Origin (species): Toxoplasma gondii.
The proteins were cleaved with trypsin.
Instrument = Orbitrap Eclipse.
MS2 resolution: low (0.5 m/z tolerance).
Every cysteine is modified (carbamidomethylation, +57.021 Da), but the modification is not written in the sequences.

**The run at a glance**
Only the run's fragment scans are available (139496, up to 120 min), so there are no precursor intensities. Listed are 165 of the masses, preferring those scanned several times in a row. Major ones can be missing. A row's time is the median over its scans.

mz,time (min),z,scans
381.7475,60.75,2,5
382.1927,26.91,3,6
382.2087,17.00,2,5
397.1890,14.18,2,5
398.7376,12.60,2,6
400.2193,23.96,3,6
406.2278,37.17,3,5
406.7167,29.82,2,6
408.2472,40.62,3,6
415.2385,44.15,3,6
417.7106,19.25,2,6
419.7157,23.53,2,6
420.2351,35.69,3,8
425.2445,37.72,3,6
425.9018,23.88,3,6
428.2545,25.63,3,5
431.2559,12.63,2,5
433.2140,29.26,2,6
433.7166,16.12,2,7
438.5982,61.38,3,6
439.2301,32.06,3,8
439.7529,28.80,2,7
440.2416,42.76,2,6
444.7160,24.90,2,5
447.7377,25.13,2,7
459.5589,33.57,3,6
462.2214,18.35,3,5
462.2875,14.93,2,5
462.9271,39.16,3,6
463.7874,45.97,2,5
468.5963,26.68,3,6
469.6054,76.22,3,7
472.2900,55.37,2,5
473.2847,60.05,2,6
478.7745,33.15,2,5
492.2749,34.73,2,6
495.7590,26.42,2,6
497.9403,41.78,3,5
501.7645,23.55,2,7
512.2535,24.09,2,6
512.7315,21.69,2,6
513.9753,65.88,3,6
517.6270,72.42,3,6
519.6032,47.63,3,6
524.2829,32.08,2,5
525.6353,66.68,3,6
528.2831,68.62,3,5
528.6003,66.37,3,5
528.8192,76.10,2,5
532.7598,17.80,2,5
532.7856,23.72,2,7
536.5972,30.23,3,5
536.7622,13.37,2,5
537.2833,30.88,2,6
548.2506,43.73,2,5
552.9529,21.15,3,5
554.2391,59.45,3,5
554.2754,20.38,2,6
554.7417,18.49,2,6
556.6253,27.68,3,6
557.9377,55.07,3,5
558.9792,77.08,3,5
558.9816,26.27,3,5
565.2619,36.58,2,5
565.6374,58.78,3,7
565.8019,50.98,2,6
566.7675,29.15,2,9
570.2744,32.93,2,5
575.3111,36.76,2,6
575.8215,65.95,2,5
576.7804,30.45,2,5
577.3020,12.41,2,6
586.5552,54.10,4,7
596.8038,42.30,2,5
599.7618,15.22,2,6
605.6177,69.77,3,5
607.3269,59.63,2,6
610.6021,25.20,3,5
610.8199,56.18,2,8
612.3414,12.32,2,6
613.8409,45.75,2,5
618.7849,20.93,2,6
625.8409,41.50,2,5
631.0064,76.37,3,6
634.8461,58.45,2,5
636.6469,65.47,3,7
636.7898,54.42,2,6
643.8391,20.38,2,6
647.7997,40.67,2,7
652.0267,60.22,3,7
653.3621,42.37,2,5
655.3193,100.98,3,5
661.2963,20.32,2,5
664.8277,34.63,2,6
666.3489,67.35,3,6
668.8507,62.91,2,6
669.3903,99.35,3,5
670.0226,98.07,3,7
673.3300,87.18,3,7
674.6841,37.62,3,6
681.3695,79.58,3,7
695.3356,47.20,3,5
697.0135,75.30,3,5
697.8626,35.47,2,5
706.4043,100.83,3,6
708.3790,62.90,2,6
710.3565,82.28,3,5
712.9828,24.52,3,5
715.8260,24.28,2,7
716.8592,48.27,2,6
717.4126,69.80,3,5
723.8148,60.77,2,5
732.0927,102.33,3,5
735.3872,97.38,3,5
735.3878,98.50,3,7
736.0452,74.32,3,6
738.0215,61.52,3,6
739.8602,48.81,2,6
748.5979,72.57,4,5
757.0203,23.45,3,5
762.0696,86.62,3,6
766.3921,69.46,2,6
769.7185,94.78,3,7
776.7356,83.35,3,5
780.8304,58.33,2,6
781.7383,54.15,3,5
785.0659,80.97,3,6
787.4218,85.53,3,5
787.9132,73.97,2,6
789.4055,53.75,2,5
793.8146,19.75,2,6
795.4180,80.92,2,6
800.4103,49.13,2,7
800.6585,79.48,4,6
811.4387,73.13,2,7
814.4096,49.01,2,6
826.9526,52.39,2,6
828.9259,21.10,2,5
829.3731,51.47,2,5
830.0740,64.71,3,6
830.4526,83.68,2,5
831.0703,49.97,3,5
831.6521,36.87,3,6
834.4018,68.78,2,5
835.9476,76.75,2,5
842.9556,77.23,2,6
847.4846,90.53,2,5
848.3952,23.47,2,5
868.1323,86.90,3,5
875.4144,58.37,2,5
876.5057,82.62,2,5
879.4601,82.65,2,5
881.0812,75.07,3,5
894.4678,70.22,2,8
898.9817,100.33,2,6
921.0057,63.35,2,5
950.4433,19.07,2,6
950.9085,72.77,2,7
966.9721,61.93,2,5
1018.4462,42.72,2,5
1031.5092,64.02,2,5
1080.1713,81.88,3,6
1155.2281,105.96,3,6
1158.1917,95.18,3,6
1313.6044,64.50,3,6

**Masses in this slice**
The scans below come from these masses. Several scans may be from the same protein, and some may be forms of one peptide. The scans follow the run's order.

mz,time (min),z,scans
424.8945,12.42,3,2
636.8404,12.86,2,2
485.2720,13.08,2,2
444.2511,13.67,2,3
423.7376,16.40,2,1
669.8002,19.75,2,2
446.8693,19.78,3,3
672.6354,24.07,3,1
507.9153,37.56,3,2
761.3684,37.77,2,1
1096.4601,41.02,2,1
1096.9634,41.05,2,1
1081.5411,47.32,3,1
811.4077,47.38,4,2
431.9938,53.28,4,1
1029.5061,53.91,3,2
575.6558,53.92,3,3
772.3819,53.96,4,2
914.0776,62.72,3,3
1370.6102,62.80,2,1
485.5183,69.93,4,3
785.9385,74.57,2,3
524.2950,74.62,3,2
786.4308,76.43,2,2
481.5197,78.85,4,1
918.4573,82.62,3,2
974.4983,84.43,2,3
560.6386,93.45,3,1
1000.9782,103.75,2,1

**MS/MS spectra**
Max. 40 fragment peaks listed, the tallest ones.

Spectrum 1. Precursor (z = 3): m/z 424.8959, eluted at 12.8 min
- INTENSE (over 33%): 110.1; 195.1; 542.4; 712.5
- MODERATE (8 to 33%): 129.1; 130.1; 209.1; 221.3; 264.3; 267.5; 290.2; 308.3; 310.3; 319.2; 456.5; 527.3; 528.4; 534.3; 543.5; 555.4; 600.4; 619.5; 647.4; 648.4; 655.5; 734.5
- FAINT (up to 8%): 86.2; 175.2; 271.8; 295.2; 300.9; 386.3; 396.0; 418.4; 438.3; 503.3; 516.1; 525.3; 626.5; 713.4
Interpreted peaks:
319.2,y(3)
456.5,y(4)
527.3,y(5)
264.3,y(5)++
626.5,y(6)
534.3,b(4)
647.4,b(5)
129.1,y(1)-H2O
438.3,y(4)-H2O
86.2,imm. L/I
110.1,imm. H
648.4,b(5) M+1
Putative peptide: M[Oxidation]RETLVAHTAK (prob. 0.99)
From: Dihydrolipoamide acetyltransferase component of pyruvate dehydrogenase complex (TGME49_319920, A0A125YJJ9)

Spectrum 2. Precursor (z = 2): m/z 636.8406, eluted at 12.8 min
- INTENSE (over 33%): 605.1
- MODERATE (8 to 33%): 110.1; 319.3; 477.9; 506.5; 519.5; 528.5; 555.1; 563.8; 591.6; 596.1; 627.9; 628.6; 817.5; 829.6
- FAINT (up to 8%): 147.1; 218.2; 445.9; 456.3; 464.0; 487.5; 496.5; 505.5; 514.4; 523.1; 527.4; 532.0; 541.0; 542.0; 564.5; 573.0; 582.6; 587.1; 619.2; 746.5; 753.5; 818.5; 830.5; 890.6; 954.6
Same neutral mass as scan 1, in a different charge state and at about the same time. The peaks in common include scan 1's y(3), y(4) and y(5).
Interpreted peaks:
147.1,y(1)
218.2,y(2)
319.3,y(3)
456.3,y(4)
527.4,y(5)
746.5,b(6)
817.5,b(7)
954.6,b(8)
477.9,b(8)++
528.5,b(9)++
506.5,a(4)
563.8,y(10)++ or b(10)++
627.9,prec-H2O++
110.1,imm. H
818.5,b(7) M+1
Putative peptide: M[Oxidation]RETLVAHTAK (prob. 0.99)
From: Dihydrolipoamide acetyltransferase component of pyruvate dehydrogenase complex (TGME49_319920, A0A125YJJ9)

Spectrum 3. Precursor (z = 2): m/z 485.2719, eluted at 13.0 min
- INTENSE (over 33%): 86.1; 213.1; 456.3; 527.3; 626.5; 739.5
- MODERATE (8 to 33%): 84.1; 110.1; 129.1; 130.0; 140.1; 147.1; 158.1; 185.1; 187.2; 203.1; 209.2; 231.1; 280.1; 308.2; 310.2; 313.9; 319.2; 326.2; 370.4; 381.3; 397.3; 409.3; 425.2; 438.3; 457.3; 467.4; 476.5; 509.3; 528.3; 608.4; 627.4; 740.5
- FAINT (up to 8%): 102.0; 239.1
Relative to scan 1, the neutral mass is about 303.14 Da lighter. The peaks in common include scan 1's y(3), y(4), y(5) and y(6). Moved by the same mass: scan 1's b(4) to 231.1 (b(2) here).
Interpreted peaks:
147.1,y(1)
319.2,y(3)
456.3,y(4)
527.3,y(5)
626.5,y(6)
313.9,y(6)++
739.5,y(7)
370.4,y(7)++
231.1,b(2)
129.1,y(1)-H2O
438.3,y(4)-H2O
509.3,y(5)-H2O
608.4,y(6)-H2O
213.1,b(2)-H2O
326.2,b(3)-H2O
425.2,b(4)-H2O
102.0,a(1)
203.1,a(2)
476.5,prec-H2O++
86.1,imm. L/I
110.1,imm. H
457.3,y(4) M+1
528.3,y(5) M+1
627.4,y(6) M+1
740.5,y(7) M+1
Putative peptide: ETLVAHTAK (prob. 0.99)
From: Dihydrolipoamide acetyltransferase component of pyruvate dehydrogenase complex (TGME49_319920, A0A125YJJ9)

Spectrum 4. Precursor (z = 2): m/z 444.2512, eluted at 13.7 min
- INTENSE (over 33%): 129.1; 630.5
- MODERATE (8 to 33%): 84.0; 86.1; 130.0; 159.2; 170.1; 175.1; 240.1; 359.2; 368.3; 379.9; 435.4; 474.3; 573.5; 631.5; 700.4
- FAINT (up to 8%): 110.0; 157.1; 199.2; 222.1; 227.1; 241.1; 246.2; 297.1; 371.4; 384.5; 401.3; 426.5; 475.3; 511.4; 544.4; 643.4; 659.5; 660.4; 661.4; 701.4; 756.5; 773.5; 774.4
Interpreted peaks:
175.1,y(1)
246.2,y(2)
359.2,y(3)
474.3,y(4)
573.5,y(5)
630.5,y(6)
379.9,y(7)++
157.1,y(1)-H2O
240.1,b(2)-H2O
297.1,b(3)-H2O
511.4,b(5)-H2O
435.4,prec-H2O++
86.1,imm. L/I
475.3,y(4) M+1
631.5,y(6) M+1
Putative peptide: EKGVDLAR (prob. 0.99)
From: Dihydrolipoamide acetyltransferase component of pyruvate dehydrogenase complex (TGME49_319920, A0A125YJJ9)

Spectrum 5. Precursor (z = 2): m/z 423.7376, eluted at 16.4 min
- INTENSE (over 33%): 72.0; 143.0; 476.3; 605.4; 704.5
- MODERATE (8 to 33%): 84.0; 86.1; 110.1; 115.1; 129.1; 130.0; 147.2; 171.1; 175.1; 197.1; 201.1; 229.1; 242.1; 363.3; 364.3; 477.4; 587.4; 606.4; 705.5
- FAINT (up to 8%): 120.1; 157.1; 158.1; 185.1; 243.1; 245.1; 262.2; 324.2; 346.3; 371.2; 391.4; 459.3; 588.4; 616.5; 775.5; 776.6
Interpreted peaks:
175.1,y(1)
262.2,y(2)
363.3,y(3)
476.3,y(4)
605.4,y(5)
704.5,y(6)
775.5,y(7)
143.0,b(2)
242.1,b(3)
371.2,b(4)
157.1,y(1)-H2O
245.1,y(2)-NH3
346.3,y(3)-NH3
459.3,y(4)-NH3
587.4,y(5)-H2O
115.1,a(2)
72.0,imm. V
86.1,imm. L/I
477.4,y(4) M+1
606.4,y(5) M+1
705.5,y(6) M+1
Putative peptide: AAVEITSR (prob. 0.99)
From: Dihydrolipoamide acetyltransferase component of pyruvate dehydrogenase complex (TGME49_319920, A0A125YJJ9)

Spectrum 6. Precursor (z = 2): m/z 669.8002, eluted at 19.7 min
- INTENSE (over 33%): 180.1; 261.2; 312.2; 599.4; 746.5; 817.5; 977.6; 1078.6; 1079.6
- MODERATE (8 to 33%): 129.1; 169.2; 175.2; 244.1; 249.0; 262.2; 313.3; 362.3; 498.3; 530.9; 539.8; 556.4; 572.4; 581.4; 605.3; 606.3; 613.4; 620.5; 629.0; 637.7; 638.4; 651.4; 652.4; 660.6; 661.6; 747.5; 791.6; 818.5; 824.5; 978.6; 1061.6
Interpreted peaks:
175.2,y(1)
312.2,y(2)
498.3,y(4)
599.4,y(5)
746.5,y(6)
817.5,y(7)
977.6,y(8)
1078.6,y(9)
539.8,y(9)++
613.4,y(10)++
261.2,b(2)
362.3,b(3)
581.4,y(5)-H2O
1061.6,y(9)-NH3
747.5,y(6) M+1
818.5,y(7) M+1
978.6,y(8) M+1
1079.6,y(9) M+1
Putative peptide: IM[Oxidation]TCAFTADHR (prob. 0.99)
From: Dihydrolipoamide acetyltransferase component of pyruvate dehydrogenase complex (TGME49_319920, A0A125YJJ9)

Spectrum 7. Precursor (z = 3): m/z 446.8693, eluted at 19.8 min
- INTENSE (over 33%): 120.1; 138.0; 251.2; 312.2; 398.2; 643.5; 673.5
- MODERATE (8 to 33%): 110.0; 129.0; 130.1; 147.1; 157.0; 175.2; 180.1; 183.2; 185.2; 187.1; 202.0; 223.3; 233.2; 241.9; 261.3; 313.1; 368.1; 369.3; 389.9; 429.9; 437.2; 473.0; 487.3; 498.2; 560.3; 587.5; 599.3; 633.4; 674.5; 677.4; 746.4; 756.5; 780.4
The same neutral mass as scan 6, at another charge and at about the same time. Recurring here: scan 6's y(1), y(2), y(4), y(5) and y(6).
Interpreted peaks:
175.2,y(1)
312.2,y(2)
498.2,y(4)
599.3,y(5)
746.4,y(6)
233.2,a(2)
110.0,imm. H
120.1,imm. F
Putative peptide: IM[Oxidation]TCAFTADHR (prob. 0.99)
From: Dihydrolipoamide acetyltransferase component of pyruvate dehydrogenase complex (TGME49_319920, A0A125YJJ9)

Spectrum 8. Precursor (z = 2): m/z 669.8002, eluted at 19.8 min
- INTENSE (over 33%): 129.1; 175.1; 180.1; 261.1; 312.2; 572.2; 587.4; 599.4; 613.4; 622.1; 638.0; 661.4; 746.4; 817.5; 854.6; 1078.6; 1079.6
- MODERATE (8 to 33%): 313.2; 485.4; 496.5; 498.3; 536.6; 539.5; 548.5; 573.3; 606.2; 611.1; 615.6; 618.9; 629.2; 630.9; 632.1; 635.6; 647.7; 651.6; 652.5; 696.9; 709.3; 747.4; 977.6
The same precursor as scan 6 and at about the same time. The peaks in common include that scan's y(2), y(4), y(5), y(6), y(7), y(8), y(9) and y(10)++.
Interpreted peaks:
175.1,y(1)
312.2,y(2)
498.3,y(4)
599.4,y(5)
746.4,y(6)
817.5,y(7)
977.6,y(8)
1078.6,y(9)
613.4,y(10)++
261.1,b(2)
747.4,y(6) M+1
1079.6,y(9) M+1
Putative peptide: IM[Oxidation]TCAFTADHR (prob. 0.99)
From: Dihydrolipoamide acetyltransferase component of pyruvate dehydrogenase complex (TGME49_319920, A0A125YJJ9)

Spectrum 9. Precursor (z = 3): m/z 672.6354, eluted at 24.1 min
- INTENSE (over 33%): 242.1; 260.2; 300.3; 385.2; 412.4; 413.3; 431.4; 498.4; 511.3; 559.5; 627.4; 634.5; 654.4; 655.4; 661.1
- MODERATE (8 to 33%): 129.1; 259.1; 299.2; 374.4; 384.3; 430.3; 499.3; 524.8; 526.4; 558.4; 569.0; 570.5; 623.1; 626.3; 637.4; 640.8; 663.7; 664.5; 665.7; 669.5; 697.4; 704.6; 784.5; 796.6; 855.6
Interpreted peaks:
511.3,y(5)
626.3,y(6)
697.4,y(7)
784.5,y(8)
855.6,y(9)
259.1,b(2)
Putative peptide: EELTDGQATSEASADAGHAR (prob. 0.90)
From: DnaJ domain-containing protein (TGME49_203380, S8GNH8)

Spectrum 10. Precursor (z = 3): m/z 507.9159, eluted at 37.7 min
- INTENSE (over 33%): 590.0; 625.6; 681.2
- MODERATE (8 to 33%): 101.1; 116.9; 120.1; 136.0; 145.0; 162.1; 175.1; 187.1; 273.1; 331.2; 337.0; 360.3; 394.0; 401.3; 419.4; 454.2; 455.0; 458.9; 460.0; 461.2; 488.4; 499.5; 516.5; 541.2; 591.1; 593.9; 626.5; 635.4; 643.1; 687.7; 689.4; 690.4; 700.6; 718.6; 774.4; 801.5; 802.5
Interpreted peaks:
175.1,y(1)
331.2,y(2)
337.0,y(5)++
458.9,y(7)++
516.5,y(8)++
590.0,y(9)++
625.6,y(10)++
689.4,y(11)++
145.0,b(2)
273.1,b(3)
120.1,imm. F
Putative peptide: SGQAFDEDLVERR (prob. 0.99)
From: Dihydrolipoamide acetyltransferase component of pyruvate dehydrogenase complex (TGME49_319920, A0A125YJJ9)

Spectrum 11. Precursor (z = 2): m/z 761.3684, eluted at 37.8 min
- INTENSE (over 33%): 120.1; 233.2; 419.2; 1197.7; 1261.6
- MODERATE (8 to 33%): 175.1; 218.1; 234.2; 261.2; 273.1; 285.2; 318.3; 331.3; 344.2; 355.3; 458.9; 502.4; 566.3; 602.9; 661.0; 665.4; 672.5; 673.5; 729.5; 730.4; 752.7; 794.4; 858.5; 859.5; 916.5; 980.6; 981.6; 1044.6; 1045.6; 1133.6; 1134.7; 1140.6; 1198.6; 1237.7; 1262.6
The same neutral mass as scan 10, at another charge and at about the same time. Shared peaks include that scan's b(3), y(1), y(2) and y(7)++.
Interpreted peaks:
175.1,y(1)
331.3,y(2)
672.5,y(5)
916.5,y(7)
458.9,y(7)++
273.1,b(3)
344.2,b(4)
1044.6,b(10)-H2O
752.7,prec-H2O++
120.1,imm. F
1045.6,b(10)-H2O M+1
Putative peptide: SGQAFDEDLVERR (prob. 0.99)
From: Dihydrolipoamide acetyltransferase component of pyruvate dehydrogenase complex (TGME49_319920, A0A125YJJ9)

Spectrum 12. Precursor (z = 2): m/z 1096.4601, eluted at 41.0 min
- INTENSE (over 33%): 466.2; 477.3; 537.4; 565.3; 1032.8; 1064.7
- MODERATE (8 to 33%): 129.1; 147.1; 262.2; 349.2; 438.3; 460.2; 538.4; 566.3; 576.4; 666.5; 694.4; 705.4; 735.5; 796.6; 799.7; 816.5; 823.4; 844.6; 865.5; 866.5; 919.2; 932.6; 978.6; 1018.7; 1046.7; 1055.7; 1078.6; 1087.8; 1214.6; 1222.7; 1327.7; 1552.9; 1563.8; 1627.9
Interpreted peaks:
147.1,y(1)
262.2,y(2)
349.2,y(3)
477.3,y(4)
576.4,y(5)
705.4,y(6)
865.5,y(7)
978.6,y(8)
1222.7,y(10)
1627.9,y(13)
932.6,y(15)++
1018.7,y(17)++
466.2,b(5)
565.3,b(6)
694.4,b(7)
823.4,b(8)
1214.6,b(11)
1327.7,b(12)
460.2,y(4)-NH3
438.3,a(5)
537.4,a(6)
129.1,a(2) or y(1)-H2O
1087.8,prec-H2O++
566.3,b(6) M+1
866.5,y(7) M+1
Putative peptide: GVGDHVEEM[Oxidation]DELCEVQSDK (prob. 0.99)
From: Dihydrolipoamide acetyltransferase component of pyruvate dehydrogenase complex (TGME49_319920, A0A125YJJ9)

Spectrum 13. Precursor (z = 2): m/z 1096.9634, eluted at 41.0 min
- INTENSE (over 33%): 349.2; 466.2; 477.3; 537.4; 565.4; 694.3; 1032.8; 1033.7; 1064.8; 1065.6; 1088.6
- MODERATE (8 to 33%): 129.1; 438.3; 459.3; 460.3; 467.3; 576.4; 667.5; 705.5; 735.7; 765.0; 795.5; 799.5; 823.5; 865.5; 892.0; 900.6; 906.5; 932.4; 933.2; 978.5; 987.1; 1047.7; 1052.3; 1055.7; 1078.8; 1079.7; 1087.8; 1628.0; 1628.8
Interpreted peaks:
349.2,y(3)
477.3,y(4)
576.4,y(5)
705.5,y(6)
865.5,y(7)
978.5,y(8)
932.4,y(15)++
466.2,b(5)
565.4,b(6)
694.3,b(7)
823.5,b(8)
459.3,y(4)-H2O
460.3,y(4)-NH3
438.3,a(5)
537.4,a(6)
795.5,a(8)
129.1,a(2) or y(1)-H2O
1087.8,prec-H2O++
467.3,b(5) M+1
Putative peptide: GVGDHVEEM[Oxidation]DELCEVQSDK via the M+1 peak (prob. 0.99)
From: Dihydrolipoamide acetyltransferase component of pyruvate dehydrogenase complex (TGME49_319920, A0A125YJJ9)

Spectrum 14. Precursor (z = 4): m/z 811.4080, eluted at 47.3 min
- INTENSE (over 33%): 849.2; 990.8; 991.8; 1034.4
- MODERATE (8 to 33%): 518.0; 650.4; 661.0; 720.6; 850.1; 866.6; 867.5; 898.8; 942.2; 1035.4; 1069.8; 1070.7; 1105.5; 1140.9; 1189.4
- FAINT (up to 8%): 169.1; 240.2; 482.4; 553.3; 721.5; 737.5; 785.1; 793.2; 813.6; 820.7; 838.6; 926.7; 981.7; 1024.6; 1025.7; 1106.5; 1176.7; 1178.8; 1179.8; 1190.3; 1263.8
Interpreted peaks:
720.6,y(14)++
785.1,y(15)++
820.7,y(16)++
849.2,y(17)++
898.8,y(18)++
942.2,y(19)++
990.8,y(20)++
661.0,y(20)+++
1069.8,y(22)++
1140.9,y(24)++
1189.4,y(25)++
650.4,b(6)
737.5,b(7)
866.6,b(8)
482.4,b(9)++
518.0,b(10)++
1105.5,b(11)
553.3,b(11)++
1034.4,b(10) or y(21)++
867.5,b(8) M+1
1106.5,b(11) M+1
Putative peptide: ERPAPVSEPAAASPSVGAEASSTTFSASPATRR (prob. 0.99)
From: Dihydrolipoamide acetyltransferase component of pyruvate dehydrogenase complex (TGME49_319920, A0A125YJJ9)

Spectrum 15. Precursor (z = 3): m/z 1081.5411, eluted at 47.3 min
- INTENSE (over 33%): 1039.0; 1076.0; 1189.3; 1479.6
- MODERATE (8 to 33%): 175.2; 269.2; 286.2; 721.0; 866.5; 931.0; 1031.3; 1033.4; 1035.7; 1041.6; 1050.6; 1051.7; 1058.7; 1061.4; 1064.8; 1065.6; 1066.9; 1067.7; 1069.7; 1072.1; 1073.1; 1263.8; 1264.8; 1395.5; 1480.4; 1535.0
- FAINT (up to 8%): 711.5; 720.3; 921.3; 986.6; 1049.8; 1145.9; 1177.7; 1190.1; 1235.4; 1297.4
Same neutral mass as scan 14, at another charge and at about the same time. The peaks in common include scan 14's b(8), y(22)++ and y(25)++.
Interpreted peaks:
175.2,y(1)
1069.7,y(22)++
1189.3,y(25)++
1297.4,y(27)++
1395.5,y(29)++
931.0,y(29)+++
1479.6,y(31)++
986.6,y(31)+++
1039.0,y(32)+++
286.2,b(2)
866.5,b(8)
1263.8,b(13)
1535.0,b(32)++
1177.7,y(11)-NH3
269.2,b(2)-NH3
1066.9,b(23)-H2O++
1264.8,b(13) M+1
Putative peptide: ERPAPVSEPAAASPSVGAEASSTTFSASPATRR (prob. 0.90)
From: Dihydrolipoamide acetyltransferase component of pyruvate dehydrogenase complex (TGME49_319920, A0A125YJJ9)

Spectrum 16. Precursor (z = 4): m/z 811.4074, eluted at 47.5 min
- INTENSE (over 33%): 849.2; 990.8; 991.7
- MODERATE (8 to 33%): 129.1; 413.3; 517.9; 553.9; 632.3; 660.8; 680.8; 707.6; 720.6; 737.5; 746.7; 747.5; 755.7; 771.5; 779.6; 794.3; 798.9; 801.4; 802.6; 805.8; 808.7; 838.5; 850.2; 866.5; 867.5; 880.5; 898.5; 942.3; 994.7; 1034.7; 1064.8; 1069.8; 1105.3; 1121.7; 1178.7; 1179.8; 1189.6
Same precursor as scan 14 and at about the same time. The peaks in common include that scan's b(7), b(8), b(10)++, y(17)++, y(19)++, y(20)++, y(20)+++ and y(22)++.
Interpreted peaks:
849.2,y(17)++
942.3,y(19)++
990.8,y(20)++
660.8,y(20)+++
1069.8,y(22)++
1105.3,y(23)++
737.5,b(7)
866.5,b(8)
517.9,b(10)++
680.8,b(14)++
802.6,b(17)++
632.3,b(6)-H2O or b(13)++
720.6,y(14)++ or b(7)-NH3
898.5,y(18)++ or y(28)+++
867.5,b(8) M+1
Putative peptide: ERPAPVSEPAAASPSVGAEASSTTFSASPATRR (prob. 0.90)
From: Dihydrolipoamide acetyltransferase component of pyruvate dehydrogenase complex (TGME49_319920, A0A125YJJ9)

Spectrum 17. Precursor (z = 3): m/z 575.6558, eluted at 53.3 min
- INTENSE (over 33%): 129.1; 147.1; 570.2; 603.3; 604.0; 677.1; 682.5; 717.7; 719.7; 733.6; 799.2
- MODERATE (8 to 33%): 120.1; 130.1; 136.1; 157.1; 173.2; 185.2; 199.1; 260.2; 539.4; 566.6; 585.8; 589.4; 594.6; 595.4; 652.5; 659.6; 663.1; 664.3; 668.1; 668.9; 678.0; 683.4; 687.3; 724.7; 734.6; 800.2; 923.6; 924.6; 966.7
Interpreted peaks:
147.1,y(1)
260.2,y(2)
717.7,y(12)++
799.2,y(13)++
603.3,b(10)++
677.1,b(11)++
733.6,b(12)++
129.1,y(1)-H2O
668.1,b(11)-H2O++
120.1,imm. F
136.1,imm. Y
Putative peptide: KYNCRPTITAFLIK (prob. 0.99)
From: Dihydrolipoamide acetyltransferase component of pyruvate dehydrogenase complex (TGME49_319920, A0A125YJJ9)

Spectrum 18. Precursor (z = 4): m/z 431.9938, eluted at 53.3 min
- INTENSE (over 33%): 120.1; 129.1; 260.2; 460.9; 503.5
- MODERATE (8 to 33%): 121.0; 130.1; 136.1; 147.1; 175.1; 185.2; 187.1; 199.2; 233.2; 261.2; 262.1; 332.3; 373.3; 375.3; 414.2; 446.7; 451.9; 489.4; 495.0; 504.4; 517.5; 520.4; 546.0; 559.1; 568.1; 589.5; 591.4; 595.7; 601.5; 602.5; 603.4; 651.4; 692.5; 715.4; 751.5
Interpreted peaks:
147.1,y(1)
260.2,y(2)
373.3,y(3)
520.4,y(4)
591.4,y(5)
692.5,y(6)
460.9,b(7)++
517.5,b(8)++
568.1,b(9)++
129.1,y(1)-H2O
451.9,b(7)-H2O++ or b(11)+++
120.1,imm. F
136.1,imm. Y
Putative peptide: KYNCRPTITAFLIK (prob. 0.99)
From: Dihydrolipoamide acetyltransferase component of pyruvate dehydrogenase complex (TGME49_319920, A0A125YJJ9)

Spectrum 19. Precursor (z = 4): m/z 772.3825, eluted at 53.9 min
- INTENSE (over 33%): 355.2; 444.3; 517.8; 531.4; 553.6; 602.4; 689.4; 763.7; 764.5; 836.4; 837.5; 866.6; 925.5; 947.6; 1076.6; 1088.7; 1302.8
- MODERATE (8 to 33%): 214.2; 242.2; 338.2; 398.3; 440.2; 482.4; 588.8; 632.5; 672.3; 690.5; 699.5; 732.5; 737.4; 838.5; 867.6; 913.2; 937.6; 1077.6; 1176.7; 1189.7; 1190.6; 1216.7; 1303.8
Compared with scan 16, the neutral mass is about 156.10 Da lighter. Shared peaks include scan 16's b(7), b(8) and b(10)++.
Interpreted peaks:
444.3,y(4)
531.4,y(5)
602.4,y(6)
689.4,y(7)
836.4,y(8)
937.6,y(9)
737.4,b(7)
866.6,b(8)
482.4,b(9)++
517.8,b(10)++
553.6,b(11)++
1176.7,b(12)
588.8,b(12)++
672.3,y(7)-NH3
355.2,a(3)
632.5,b(13)++ or b(6)-H2O
690.5,y(7) M+1
837.5,y(8) M+1
867.6,b(8) M+1
Putative peptide: ERPAPVSEPAAASPSVGAEASSTTFSASPATR (prob. 0.90)
From: Dihydrolipoamide acetyltransferase component of pyruvate dehydrogenase complex (TGME49_319920, A0A125YJJ9)

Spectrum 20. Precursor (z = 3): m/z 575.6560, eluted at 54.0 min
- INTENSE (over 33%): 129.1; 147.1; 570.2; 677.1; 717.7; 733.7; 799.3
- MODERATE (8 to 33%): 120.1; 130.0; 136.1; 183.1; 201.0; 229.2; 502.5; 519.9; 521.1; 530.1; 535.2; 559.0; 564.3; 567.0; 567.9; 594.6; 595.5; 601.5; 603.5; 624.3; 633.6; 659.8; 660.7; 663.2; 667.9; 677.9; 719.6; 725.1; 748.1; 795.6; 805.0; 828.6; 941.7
Same precursor as scan 17. Shared peaks include scan 17's b(10)++, b(11)++, b(12)++, y(1), y(12)++ and y(13)++.
Interpreted peaks:
147.1,y(1)
502.5,y(9)++
660.7,y(11)++
717.7,y(12)++
799.3,y(13)++
603.5,b(10)++
677.1,b(11)++
733.7,b(12)++
129.1,y(1)-H2O
559.0,b(9)-H2O++
667.9,b(11)-H2O++
120.1,imm. F
136.1,imm. Y
Putative peptide: KYNCRPTITAFLIK (prob. 0.99)
From: Dihydrolipoamide acetyltransferase component of pyruvate dehydrogenase complex (TGME49_319920, A0A125YJJ9)

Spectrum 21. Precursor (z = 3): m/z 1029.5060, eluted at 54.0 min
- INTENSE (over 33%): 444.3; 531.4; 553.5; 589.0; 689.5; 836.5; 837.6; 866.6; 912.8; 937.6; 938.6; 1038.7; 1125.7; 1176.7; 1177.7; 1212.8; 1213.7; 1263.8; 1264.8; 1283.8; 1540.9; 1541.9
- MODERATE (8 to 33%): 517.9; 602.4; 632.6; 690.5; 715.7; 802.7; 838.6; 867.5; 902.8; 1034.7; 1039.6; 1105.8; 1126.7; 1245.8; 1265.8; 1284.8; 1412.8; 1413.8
Same neutral mass as scan 19, at another charge and at about the same time. Shared peaks include scan 19's b(12), b(12)++, y(4), y(5), y(6), y(7), y(8) and y(9).
Interpreted peaks:
444.3,y(4)
531.4,y(5)
602.4,y(6)
689.5,y(7)
836.5,y(8)
937.6,y(9)
1038.7,y(10)
1125.7,y(11)
1212.8,y(12)
1283.8,y(13)
1412.8,y(14)
1540.9,y(16)
912.8,y(19)++
866.6,b(8)
1034.7,b(10)
517.9,b(10)++
1105.8,b(11)
553.5,b(11)++
1176.7,b(12)
589.0,b(12)++
1263.8,b(13)
802.7,b(17)++
902.8,b(19)++
1245.8,b(13)-H2O
715.7,b(15)-H2O++
632.6,b(13)++ or b(6)-H2O
690.5,y(7) M+1
867.5,b(8) M+1
1039.6,y(10) M+1
1126.7,y(11) M+1
1177.7,b(12) M+1
1213.7,y(12) M+1
1264.8,b(13) M+1
1284.8,y(13) M+1
1413.8,y(14) M+1
1541.9,y(16) M+1
Putative peptide: ERPAPVSEPAAASPSVGAEASSTTFSASPATR (prob. 0.98)
From: Dihydrolipoamide acetyltransferase component of pyruvate dehydrogenase complex (TGME49_319920, A0A125YJJ9)

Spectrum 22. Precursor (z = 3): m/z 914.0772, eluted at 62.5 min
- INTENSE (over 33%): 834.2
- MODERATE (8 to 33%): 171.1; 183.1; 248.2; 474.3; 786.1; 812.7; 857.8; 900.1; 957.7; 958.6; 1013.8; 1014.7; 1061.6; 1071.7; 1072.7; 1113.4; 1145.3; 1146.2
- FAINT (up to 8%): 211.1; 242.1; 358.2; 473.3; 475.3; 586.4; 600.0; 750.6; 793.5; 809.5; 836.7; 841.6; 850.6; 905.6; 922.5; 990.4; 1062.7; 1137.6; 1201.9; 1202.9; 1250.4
Interpreted peaks:
248.2,y(2)
474.3,y(4)
990.4,y(8)
1061.6,y(9)
600.0,y(10)++
750.6,y(13)++
786.1,y(14)++
850.6,y(15)++
900.1,y(16)++
957.7,y(17)++
1013.8,y(18)++
1071.7,y(19)++
1145.3,y(20)++
1201.9,y(21)++
1250.4,y(22)++
857.8,y(23)+++
171.1,b(2)
242.1,b(3)
586.4,y(5)-NH3
841.6,y(15)-H2O++
809.5,b(8)-H2O
475.3,y(4) M+1
1062.7,y(9) M+1
Putative peptide: IGAPLM[Oxidation]DIDVEAGEDHAEEEEPETK (prob. 0.99)
From: Dihydrolipoamide acetyltransferase component of pyruvate dehydrogenase complex (TGME49_319920, A0A125YJJ9)

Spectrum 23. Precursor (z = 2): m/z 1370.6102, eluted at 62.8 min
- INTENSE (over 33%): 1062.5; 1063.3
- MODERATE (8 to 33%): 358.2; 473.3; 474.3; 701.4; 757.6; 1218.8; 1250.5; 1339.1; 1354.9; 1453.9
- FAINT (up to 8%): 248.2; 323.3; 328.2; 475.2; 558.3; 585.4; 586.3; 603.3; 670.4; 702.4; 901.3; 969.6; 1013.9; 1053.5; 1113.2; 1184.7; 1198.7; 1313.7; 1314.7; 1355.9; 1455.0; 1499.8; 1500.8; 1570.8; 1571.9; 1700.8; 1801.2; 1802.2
The same neutral mass as scan 22, at another charge and at about the same time. Shared peaks include that scan's y(2), y(4) and y(22)++.
Interpreted peaks:
248.2,y(2)
474.3,y(4)
603.3,y(5)
1198.7,y(10)
1313.7,y(11)
1499.8,y(13)
1570.8,y(14)
1250.5,y(22)++
585.4,y(5)-H2O
586.3,y(5)-NH3
1062.5,y(19)-H2O++
475.2,y(4) M+1
1500.8,y(13) M+1
1571.9,y(14) M+1
Putative peptide: IGAPLM[Oxidation]DIDVEAGEDHAEEEEPETK (prob. 0.90)
From: Dihydrolipoamide acetyltransferase component of pyruvate dehydrogenase complex (TGME49_319920, A0A125YJJ9)

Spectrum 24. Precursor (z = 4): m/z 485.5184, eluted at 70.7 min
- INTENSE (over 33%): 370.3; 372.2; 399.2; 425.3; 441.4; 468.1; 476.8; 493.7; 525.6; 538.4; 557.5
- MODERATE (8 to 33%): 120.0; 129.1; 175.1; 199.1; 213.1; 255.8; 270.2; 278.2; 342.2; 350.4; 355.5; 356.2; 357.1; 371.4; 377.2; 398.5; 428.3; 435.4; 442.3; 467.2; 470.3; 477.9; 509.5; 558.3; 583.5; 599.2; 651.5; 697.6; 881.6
Interpreted peaks:
175.1,y(1)
425.3,y(3)
213.1,y(3)++
538.4,y(4)
651.5,y(5)
557.5,y(9)++
372.2,y(9)+++
357.1,b(3)
470.3,b(4)
583.5,b(5)
270.2,y(2)-H2O or y(4)++
Putative peptide: VKELLENPAM[Oxidation]M[Oxidation]LLHLR (prob. 0.99)
From: Dihydrolipoamide acetyltransferase component of pyruvate dehydrogenase complex (TGME49_319920, A0A125YJJ9)

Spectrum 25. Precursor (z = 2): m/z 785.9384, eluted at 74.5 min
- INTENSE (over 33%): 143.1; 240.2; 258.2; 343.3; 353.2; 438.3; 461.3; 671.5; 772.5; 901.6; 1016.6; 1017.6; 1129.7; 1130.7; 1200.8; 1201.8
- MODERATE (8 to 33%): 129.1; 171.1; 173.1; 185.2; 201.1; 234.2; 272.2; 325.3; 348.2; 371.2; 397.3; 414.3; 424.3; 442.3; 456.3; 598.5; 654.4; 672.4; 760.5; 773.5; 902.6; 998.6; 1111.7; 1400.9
Interpreted peaks:
234.2,y(2)
348.2,y(3)
461.3,y(4)
671.5,y(6)
772.5,y(7)
901.6,y(8)
1016.6,y(9)
1129.7,y(10)
1200.8,y(11)
1400.9,y(13)
171.1,b(2)
258.2,b(3)
371.2,b(4)
442.3,b(5)
129.1,y(1)-H2O
654.4,y(6)-NH3
998.6,y(9)-H2O
1111.7,y(10)-H2O
240.2,b(3)-H2O
353.2,b(4)-H2O
424.3,b(5)-H2O
143.1,a(2)
343.3,a(4)
414.3,a(5)
672.4,y(6) M+1
773.5,y(7) M+1
902.6,y(8) M+1
1017.6,y(9) M+1
1130.7,y(10) M+1
1201.8,y(11) M+1
Putative peptide: AVSLALDETPILNSK (prob. 0.99)
From: Dihydrolipoamide acetyltransferase component of pyruvate dehydrogenase complex (TGME49_319920, A0A125YJJ9)

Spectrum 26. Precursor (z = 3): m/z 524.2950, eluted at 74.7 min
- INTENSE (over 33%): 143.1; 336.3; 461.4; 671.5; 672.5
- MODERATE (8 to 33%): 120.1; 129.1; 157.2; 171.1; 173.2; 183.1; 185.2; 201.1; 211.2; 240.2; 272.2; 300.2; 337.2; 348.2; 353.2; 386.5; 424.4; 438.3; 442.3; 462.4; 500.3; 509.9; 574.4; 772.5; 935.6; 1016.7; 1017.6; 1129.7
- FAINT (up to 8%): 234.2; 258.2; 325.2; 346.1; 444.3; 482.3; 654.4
Same neutral mass as scan 25, at another charge and at about the same time. The peaks in common include scan 25's b(5), y(2), y(3), y(4), y(6), y(7), y(9) and y(10).
Interpreted peaks:
234.2,y(2)
348.2,y(3)
461.4,y(4)
574.4,y(5)
671.5,y(6)
772.5,y(7)
1016.7,y(9)
1129.7,y(10)
171.1,b(2)
258.2,b(3)
442.3,b(5)
129.1,y(1)-H2O
444.3,y(4)-NH3
654.4,y(6)-NH3
240.2,b(3)-H2O
424.4,b(5)-H2O
143.1,a(2)
462.4,y(4) M+1
672.5,y(6) M+1
1017.6,y(9) M+1
Putative peptide: AVSLALDETPILNSK (prob. 0.99)
From: Dihydrolipoamide acetyltransferase component of pyruvate dehydrogenase complex (TGME49_319920, A0A125YJJ9)

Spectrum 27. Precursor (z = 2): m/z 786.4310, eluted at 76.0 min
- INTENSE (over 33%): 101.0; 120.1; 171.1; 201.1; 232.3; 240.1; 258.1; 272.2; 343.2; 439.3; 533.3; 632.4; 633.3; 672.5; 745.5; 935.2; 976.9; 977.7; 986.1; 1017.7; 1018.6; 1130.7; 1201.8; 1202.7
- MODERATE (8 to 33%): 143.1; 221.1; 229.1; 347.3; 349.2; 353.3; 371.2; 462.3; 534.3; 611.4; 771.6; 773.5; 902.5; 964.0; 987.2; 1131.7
Against scan 25, the neutral mass is about 0.99 Da heavier. The peaks in common include scan 25's b(2), b(3) and b(4).
Interpreted peaks:
349.2,y(3)
462.3,y(4)
672.5,y(6)
773.5,y(7)
902.5,y(8)
1017.7,y(9)
1130.7,y(10)
1201.8,y(11)
171.1,b(2)
258.1,b(3)
371.2,b(4)
353.3,b(4)-H2O
143.1,a(2)
771.6,a(8)
1018.6,y(9) M+1
1131.7,y(10) M+1
1202.7,y(11) M+1
Putative peptide: AVSLALDETPILN[Deamidated]SK (prob. 0.95)
From: Dihydrolipoamide acetyltransferase component of pyruvate dehydrogenase complex (TGME49_319920, A0A125YJJ9)

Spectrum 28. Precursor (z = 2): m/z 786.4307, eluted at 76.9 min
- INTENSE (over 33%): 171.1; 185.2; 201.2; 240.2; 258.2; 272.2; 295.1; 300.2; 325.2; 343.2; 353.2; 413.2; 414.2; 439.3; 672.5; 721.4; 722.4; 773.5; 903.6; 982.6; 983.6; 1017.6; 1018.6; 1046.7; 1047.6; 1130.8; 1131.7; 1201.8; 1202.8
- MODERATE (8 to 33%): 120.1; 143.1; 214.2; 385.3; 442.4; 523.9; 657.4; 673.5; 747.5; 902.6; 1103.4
The same precursor as scan 27. Shared peaks include scan 27's b(2), b(3), y(6), y(7), y(8), y(9), y(10) and y(11).
Interpreted peaks:
672.5,y(6)
773.5,y(7)
902.6,y(8)
1017.6,y(9)
1130.8,y(10)
1201.8,y(11)
171.1,b(2)
258.2,b(3)
442.4,b(5)
240.2,b(3)-H2O
353.2,b(4)-H2O
143.1,a(2)
673.5,y(6) M+1
1018.6,y(9) M+1
1131.7,y(10) M+1
Putative peptide: AVSLALDETPILN[Deamidated]SK (prob. 0.85)
From: Dihydrolipoamide acetyltransferase component of pyruvate dehydrogenase complex (TGME49_319920, A0A125YJJ9)

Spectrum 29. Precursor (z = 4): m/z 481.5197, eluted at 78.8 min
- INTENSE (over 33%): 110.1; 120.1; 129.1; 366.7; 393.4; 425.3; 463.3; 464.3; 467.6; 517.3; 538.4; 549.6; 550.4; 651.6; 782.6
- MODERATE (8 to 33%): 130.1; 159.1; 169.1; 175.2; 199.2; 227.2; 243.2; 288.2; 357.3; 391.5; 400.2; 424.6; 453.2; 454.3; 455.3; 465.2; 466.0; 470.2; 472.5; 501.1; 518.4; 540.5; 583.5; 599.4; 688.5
Relative to scan 24, the neutral mass is about 15.99 Da lighter. Recurring here: that scan's b(3), b(5), y(1), y(3), y(4) and y(5). Shifted by that mass, divided by the ion's charge: scan 24's y(9)++ to 549.6, y(9)+++ to 366.7.
Interpreted peaks:
175.2,y(1)
288.2,y(2)
425.3,y(3)
538.4,y(4)
651.6,y(5)
782.6,y(6)
501.1,y(8)++
549.6,y(9)++
366.7,y(9)+++
357.3,b(3)
583.5,b(5)
110.1,imm. H
Putative peptide: VKELLENPAM[Oxidation]MLLHLR (prob. 0.90); alternatively VKELLENPAMM[Oxidation]LLHLR (prob. 0.10)
Same sequence; the site is what is uncertain.
From: Dihydrolipoamide acetyltransferase component of pyruvate dehydrogenase complex (TGME49_319920, A0A125YJJ9)

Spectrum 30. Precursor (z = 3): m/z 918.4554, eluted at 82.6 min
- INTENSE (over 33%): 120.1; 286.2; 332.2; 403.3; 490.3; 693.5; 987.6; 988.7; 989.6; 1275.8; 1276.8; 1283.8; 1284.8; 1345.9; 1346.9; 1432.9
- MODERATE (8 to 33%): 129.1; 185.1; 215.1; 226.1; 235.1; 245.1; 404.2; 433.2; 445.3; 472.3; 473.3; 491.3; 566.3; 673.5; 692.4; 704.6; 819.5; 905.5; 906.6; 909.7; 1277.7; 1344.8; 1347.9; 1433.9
Interpreted peaks:
490.3,y(4)
704.6,y(6)
819.5,y(7)
1283.8,y(11)
235.1,b(2)
905.5,b(8)
129.1,y(1)-H2O
472.3,y(4)-H2O
332.2,b(3)-NH3
491.3,y(4) M+1
906.6,b(8) M+1
1284.8,y(11) M+1
Putative peptide: SM[Oxidation]NETVKVPQLNIGDEYDITELTK (prob. 0.90)
From: Dihydrolipoamide acetyltransferase component of pyruvate dehydrogenase complex (TGME49_319920, A0A125YJJ9)

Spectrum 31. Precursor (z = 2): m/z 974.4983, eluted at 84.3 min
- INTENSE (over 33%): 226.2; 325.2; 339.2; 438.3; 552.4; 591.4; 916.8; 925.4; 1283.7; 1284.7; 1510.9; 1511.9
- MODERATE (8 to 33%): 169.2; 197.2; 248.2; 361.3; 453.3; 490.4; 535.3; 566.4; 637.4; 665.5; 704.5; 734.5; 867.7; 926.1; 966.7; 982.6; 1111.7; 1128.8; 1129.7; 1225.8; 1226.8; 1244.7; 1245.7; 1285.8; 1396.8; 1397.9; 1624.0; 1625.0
Interpreted peaks:
248.2,y(2)
361.3,y(3)
490.4,y(4)
591.4,y(5)
982.6,y(8)
1111.7,y(9)
1226.8,y(10)
1283.7,y(11)
1396.8,y(12)
1510.9,y(13)
1624.0,y(14)
925.4,y(16)++
197.2,b(2)
325.2,b(3)
438.3,b(4)
552.4,b(5)
665.5,b(6)
1129.7,b(10)
1244.7,b(11)
867.7,y(15)-H2O++
535.3,b(5)-NH3
169.2,a(2)
637.4,a(6)
704.5,y(6) or b(7)-H2O
1245.7,b(11) M+1
1284.7,y(11) M+1
1397.9,y(12) M+1
1511.9,y(13) M+1
1625.0,y(14) M+1
Putative peptide: VPQLNIGDEYDITELTK (prob. 0.99)
From: Dihydrolipoamide acetyltransferase component of pyruvate dehydrogenase complex (TGME49_319920, A0A125YJJ9)

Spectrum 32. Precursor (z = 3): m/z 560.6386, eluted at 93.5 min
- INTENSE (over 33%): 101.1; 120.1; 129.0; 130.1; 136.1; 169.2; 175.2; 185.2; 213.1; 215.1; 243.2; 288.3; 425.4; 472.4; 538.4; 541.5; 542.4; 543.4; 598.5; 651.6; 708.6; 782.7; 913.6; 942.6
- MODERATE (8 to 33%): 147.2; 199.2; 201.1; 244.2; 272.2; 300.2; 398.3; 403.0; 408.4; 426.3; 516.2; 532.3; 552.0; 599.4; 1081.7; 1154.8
Relative to scan 29, this peptide measures about 243.16 Da lighter. The peaks in common include that scan's y(1), y(2), y(3), y(4), y(5) and y(6).
Interpreted peaks:
175.2,y(1)
288.3,y(2)
425.4,y(3)
538.4,y(4)
651.6,y(5)
782.7,y(6)
913.6,y(7)
1081.7,y(9)
541.5,y(9)++
598.5,y(10)++
243.2,b(2)
300.2,b(5)++
408.4,y(3)-NH3
215.1,a(2)
Putative peptide: ELLENPAMMLLHLR (prob. 0.99)
From: Dihydrolipoamide acetyltransferase component of pyruvate dehydrogenase complex (TGME49_319920, A0A125YJJ9)

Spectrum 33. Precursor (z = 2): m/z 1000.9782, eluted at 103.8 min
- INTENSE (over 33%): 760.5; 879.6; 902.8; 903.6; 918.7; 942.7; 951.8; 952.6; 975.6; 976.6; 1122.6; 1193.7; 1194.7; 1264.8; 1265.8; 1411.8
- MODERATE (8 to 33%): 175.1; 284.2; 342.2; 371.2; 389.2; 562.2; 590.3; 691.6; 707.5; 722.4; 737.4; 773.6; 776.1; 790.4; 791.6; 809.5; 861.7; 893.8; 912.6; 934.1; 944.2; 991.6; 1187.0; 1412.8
Interpreted peaks:
175.1,y(1)
722.4,y(6)
918.7,y(8)
975.6,y(9)
1122.6,y(10)
562.2,y(10)++
1193.7,y(11)
1264.8,y(12)
1411.8,y(13)
590.3,b(5)
737.4,b(6)
879.6,b(8)
342.2,y(3)-H2O
790.4,b(7)-H2O
976.6,y(9) M+1
1194.7,y(11) M+1
1265.8,y(12) M+1
1412.8,y(13) M+1
Putative peptide: TPEDFFAAFGPVFQSNAR (prob. 0.90)
From: DnaJ domain-containing protein (TGME49_203380, S8GNH8)

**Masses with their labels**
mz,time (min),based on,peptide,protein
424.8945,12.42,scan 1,M[Oxidation]RETLVAHTAK,Dihydrolipoamide acetyltransferase component of pyruvate dehydrogenase complex (A0A125YJJ9)
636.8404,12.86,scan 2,M[Oxidation]RETLVAHTAK,Dihydrolipoamide acetyltransferase component of pyruvate dehydrogenase complex (A0A125YJJ9)
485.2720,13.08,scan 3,ETLVAHTAK,Dihydrolipoamide acetyltransferase component of pyruvate dehydrogenase complex (A0A125YJJ9)
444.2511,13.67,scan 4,EKGVDLAR,Dihydrolipoamide acetyltransferase component of pyruvate dehydrogenase complex (A0A125YJJ9)
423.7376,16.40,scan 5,AAVEITSR,Dihydrolipoamide acetyltransferase component of pyruvate dehydrogenase complex (A0A125YJJ9)
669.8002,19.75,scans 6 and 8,IM[Oxidation]TCAFTADHR,Dihydrolipoamide acetyltransferase component of pyruvate dehydrogenase complex (A0A125YJJ9)
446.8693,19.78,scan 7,IM[Oxidation]TCAFTADHR,Dihydrolipoamide acetyltransferase component of pyruvate dehydrogenase complex (A0A125YJJ9)
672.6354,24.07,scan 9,EELTDGQATSEASADAGHAR,DnaJ domain-containing protein (S8GNH8)
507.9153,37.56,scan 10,SGQAFDEDLVERR,Dihydrolipoamide acetyltransferase component of pyruvate dehydrogenase complex (A0A125YJJ9)
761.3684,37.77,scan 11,SGQAFDEDLVERR,Dihydrolipoamide acetyltransferase component of pyruvate dehydrogenase complex (A0A125YJJ9)
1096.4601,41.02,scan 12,GVGDHVEEM[Oxidation]DELCEVQSDK,Dihydrolipoamide acetyltransferase component of pyruvate dehydrogenase complex (A0A125YJJ9)
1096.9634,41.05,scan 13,GVGDHVEEM[Oxidation]DELCEVQSDK via the M+1 peak,Dihydrolipoamide acetyltransferase component of pyruvate dehydrogenase complex (A0A125YJJ9)
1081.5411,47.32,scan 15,ERPAPVSEPAAASPSVGAEASSTTFSASPATRR,Dihydrolipoamide acetyltransferase component of pyruvate dehydrogenase complex (A0A125YJJ9)
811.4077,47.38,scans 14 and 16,ERPAPVSEPAAASPSVGAEASSTTFSASPATRR,Dihydrolipoamide acetyltransferase component of pyruvate dehydrogenase complex (A0A125YJJ9)
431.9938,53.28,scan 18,KYNCRPTITAFLIK,Dihydrolipoamide acetyltransferase component of pyruvate dehydrogenase complex (A0A125YJJ9)
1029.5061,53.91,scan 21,ERPAPVSEPAAASPSVGAEASSTTFSASPATR,Dihydrolipoamide acetyltransferase component of pyruvate dehydrogenase complex (A0A125YJJ9)
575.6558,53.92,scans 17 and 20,KYNCRPTITAFLIK,Dihydrolipoamide acetyltransferase component of pyruvate dehydrogenase complex (A0A125YJJ9)
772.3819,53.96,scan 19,ERPAPVSEPAAASPSVGAEASSTTFSASPATR,Dihydrolipoamide acetyltransferase component of pyruvate dehydrogenase complex (A0A125YJJ9)
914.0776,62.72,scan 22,IGAPLM[Oxidation]DIDVEAGEDHAEEEEPETK,Dihydrolipoamide acetyltransferase component of pyruvate dehydrogenase complex (A0A125YJJ9)
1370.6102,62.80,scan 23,IGAPLM[Oxidation]DIDVEAGEDHAEEEEPETK,Dihydrolipoamide acetyltransferase component of pyruvate dehydrogenase complex (A0A125YJJ9)
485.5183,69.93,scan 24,VKELLENPAM[Oxidation]M[Oxidation]LLHLR,Dihydrolipoamide acetyltransferase component of pyruvate dehydrogenase complex (A0A125YJJ9)
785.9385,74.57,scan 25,AVSLALDETPILNSK,Dihydrolipoamide acetyltransferase component of pyruvate dehydrogenase complex (A0A125YJJ9)
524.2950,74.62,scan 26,AVSLALDETPILNSK,Dihydrolipoamide acetyltransferase component of pyruvate dehydrogenase complex (A0A125YJJ9)
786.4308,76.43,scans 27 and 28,AVSLALDETPILN[Deamidated]SK,Dihydrolipoamide acetyltransferase component of pyruvate dehydrogenase complex (A0A125YJJ9)
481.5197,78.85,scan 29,VKELLENPAM[Oxidation]MLLHLR (site uncertain),Dihydrolipoamide acetyltransferase component of pyruvate dehydrogenase complex (A0A125YJJ9)
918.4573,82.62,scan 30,SM[Oxidation]NETVKVPQLNIGDEYDITELTK,Dihydrolipoamide acetyltransferase component of pyruvate dehydrogenase complex (A0A125YJJ9)
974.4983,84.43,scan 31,VPQLNIGDEYDITELTK,Dihydrolipoamide acetyltransferase component of pyruvate dehydrogenase complex (A0A125YJJ9)
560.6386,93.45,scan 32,ELLENPAMMLLHLR,Dihydrolipoamide acetyltransferase component of pyruvate dehydrogenase complex (A0A125YJJ9)
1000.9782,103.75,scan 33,TPEDFFAAFGPVFQSNAR,DnaJ domain-containing protein (S8GNH8)

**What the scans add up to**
- Scans 1, 2, 3, 4, 5, 6, 7, 8, 10, 11, 12, 13, 14, 15, 16, 17, 18, 19, 20, 21, 22, 23, 24, 25, 26, 27, 28, 29, 30, 31 and 32: 16 peptides of Dihydrolipoamide acetyltransferase component of pyruvate dehydrogenase complex (TGME49_319920, A0A125YJJ9). These scans cover residues 94-120, 138-195, 199-206, 444-507, 616-628, 630-640 and 654-669 of its 669 residues.
- Scans 9 and 33: 2 peptides of DnaJ domain-containing protein (TGME49_203380, S8GNH8). These scans cover residues 188-207 and 245-262 of its 714 residues.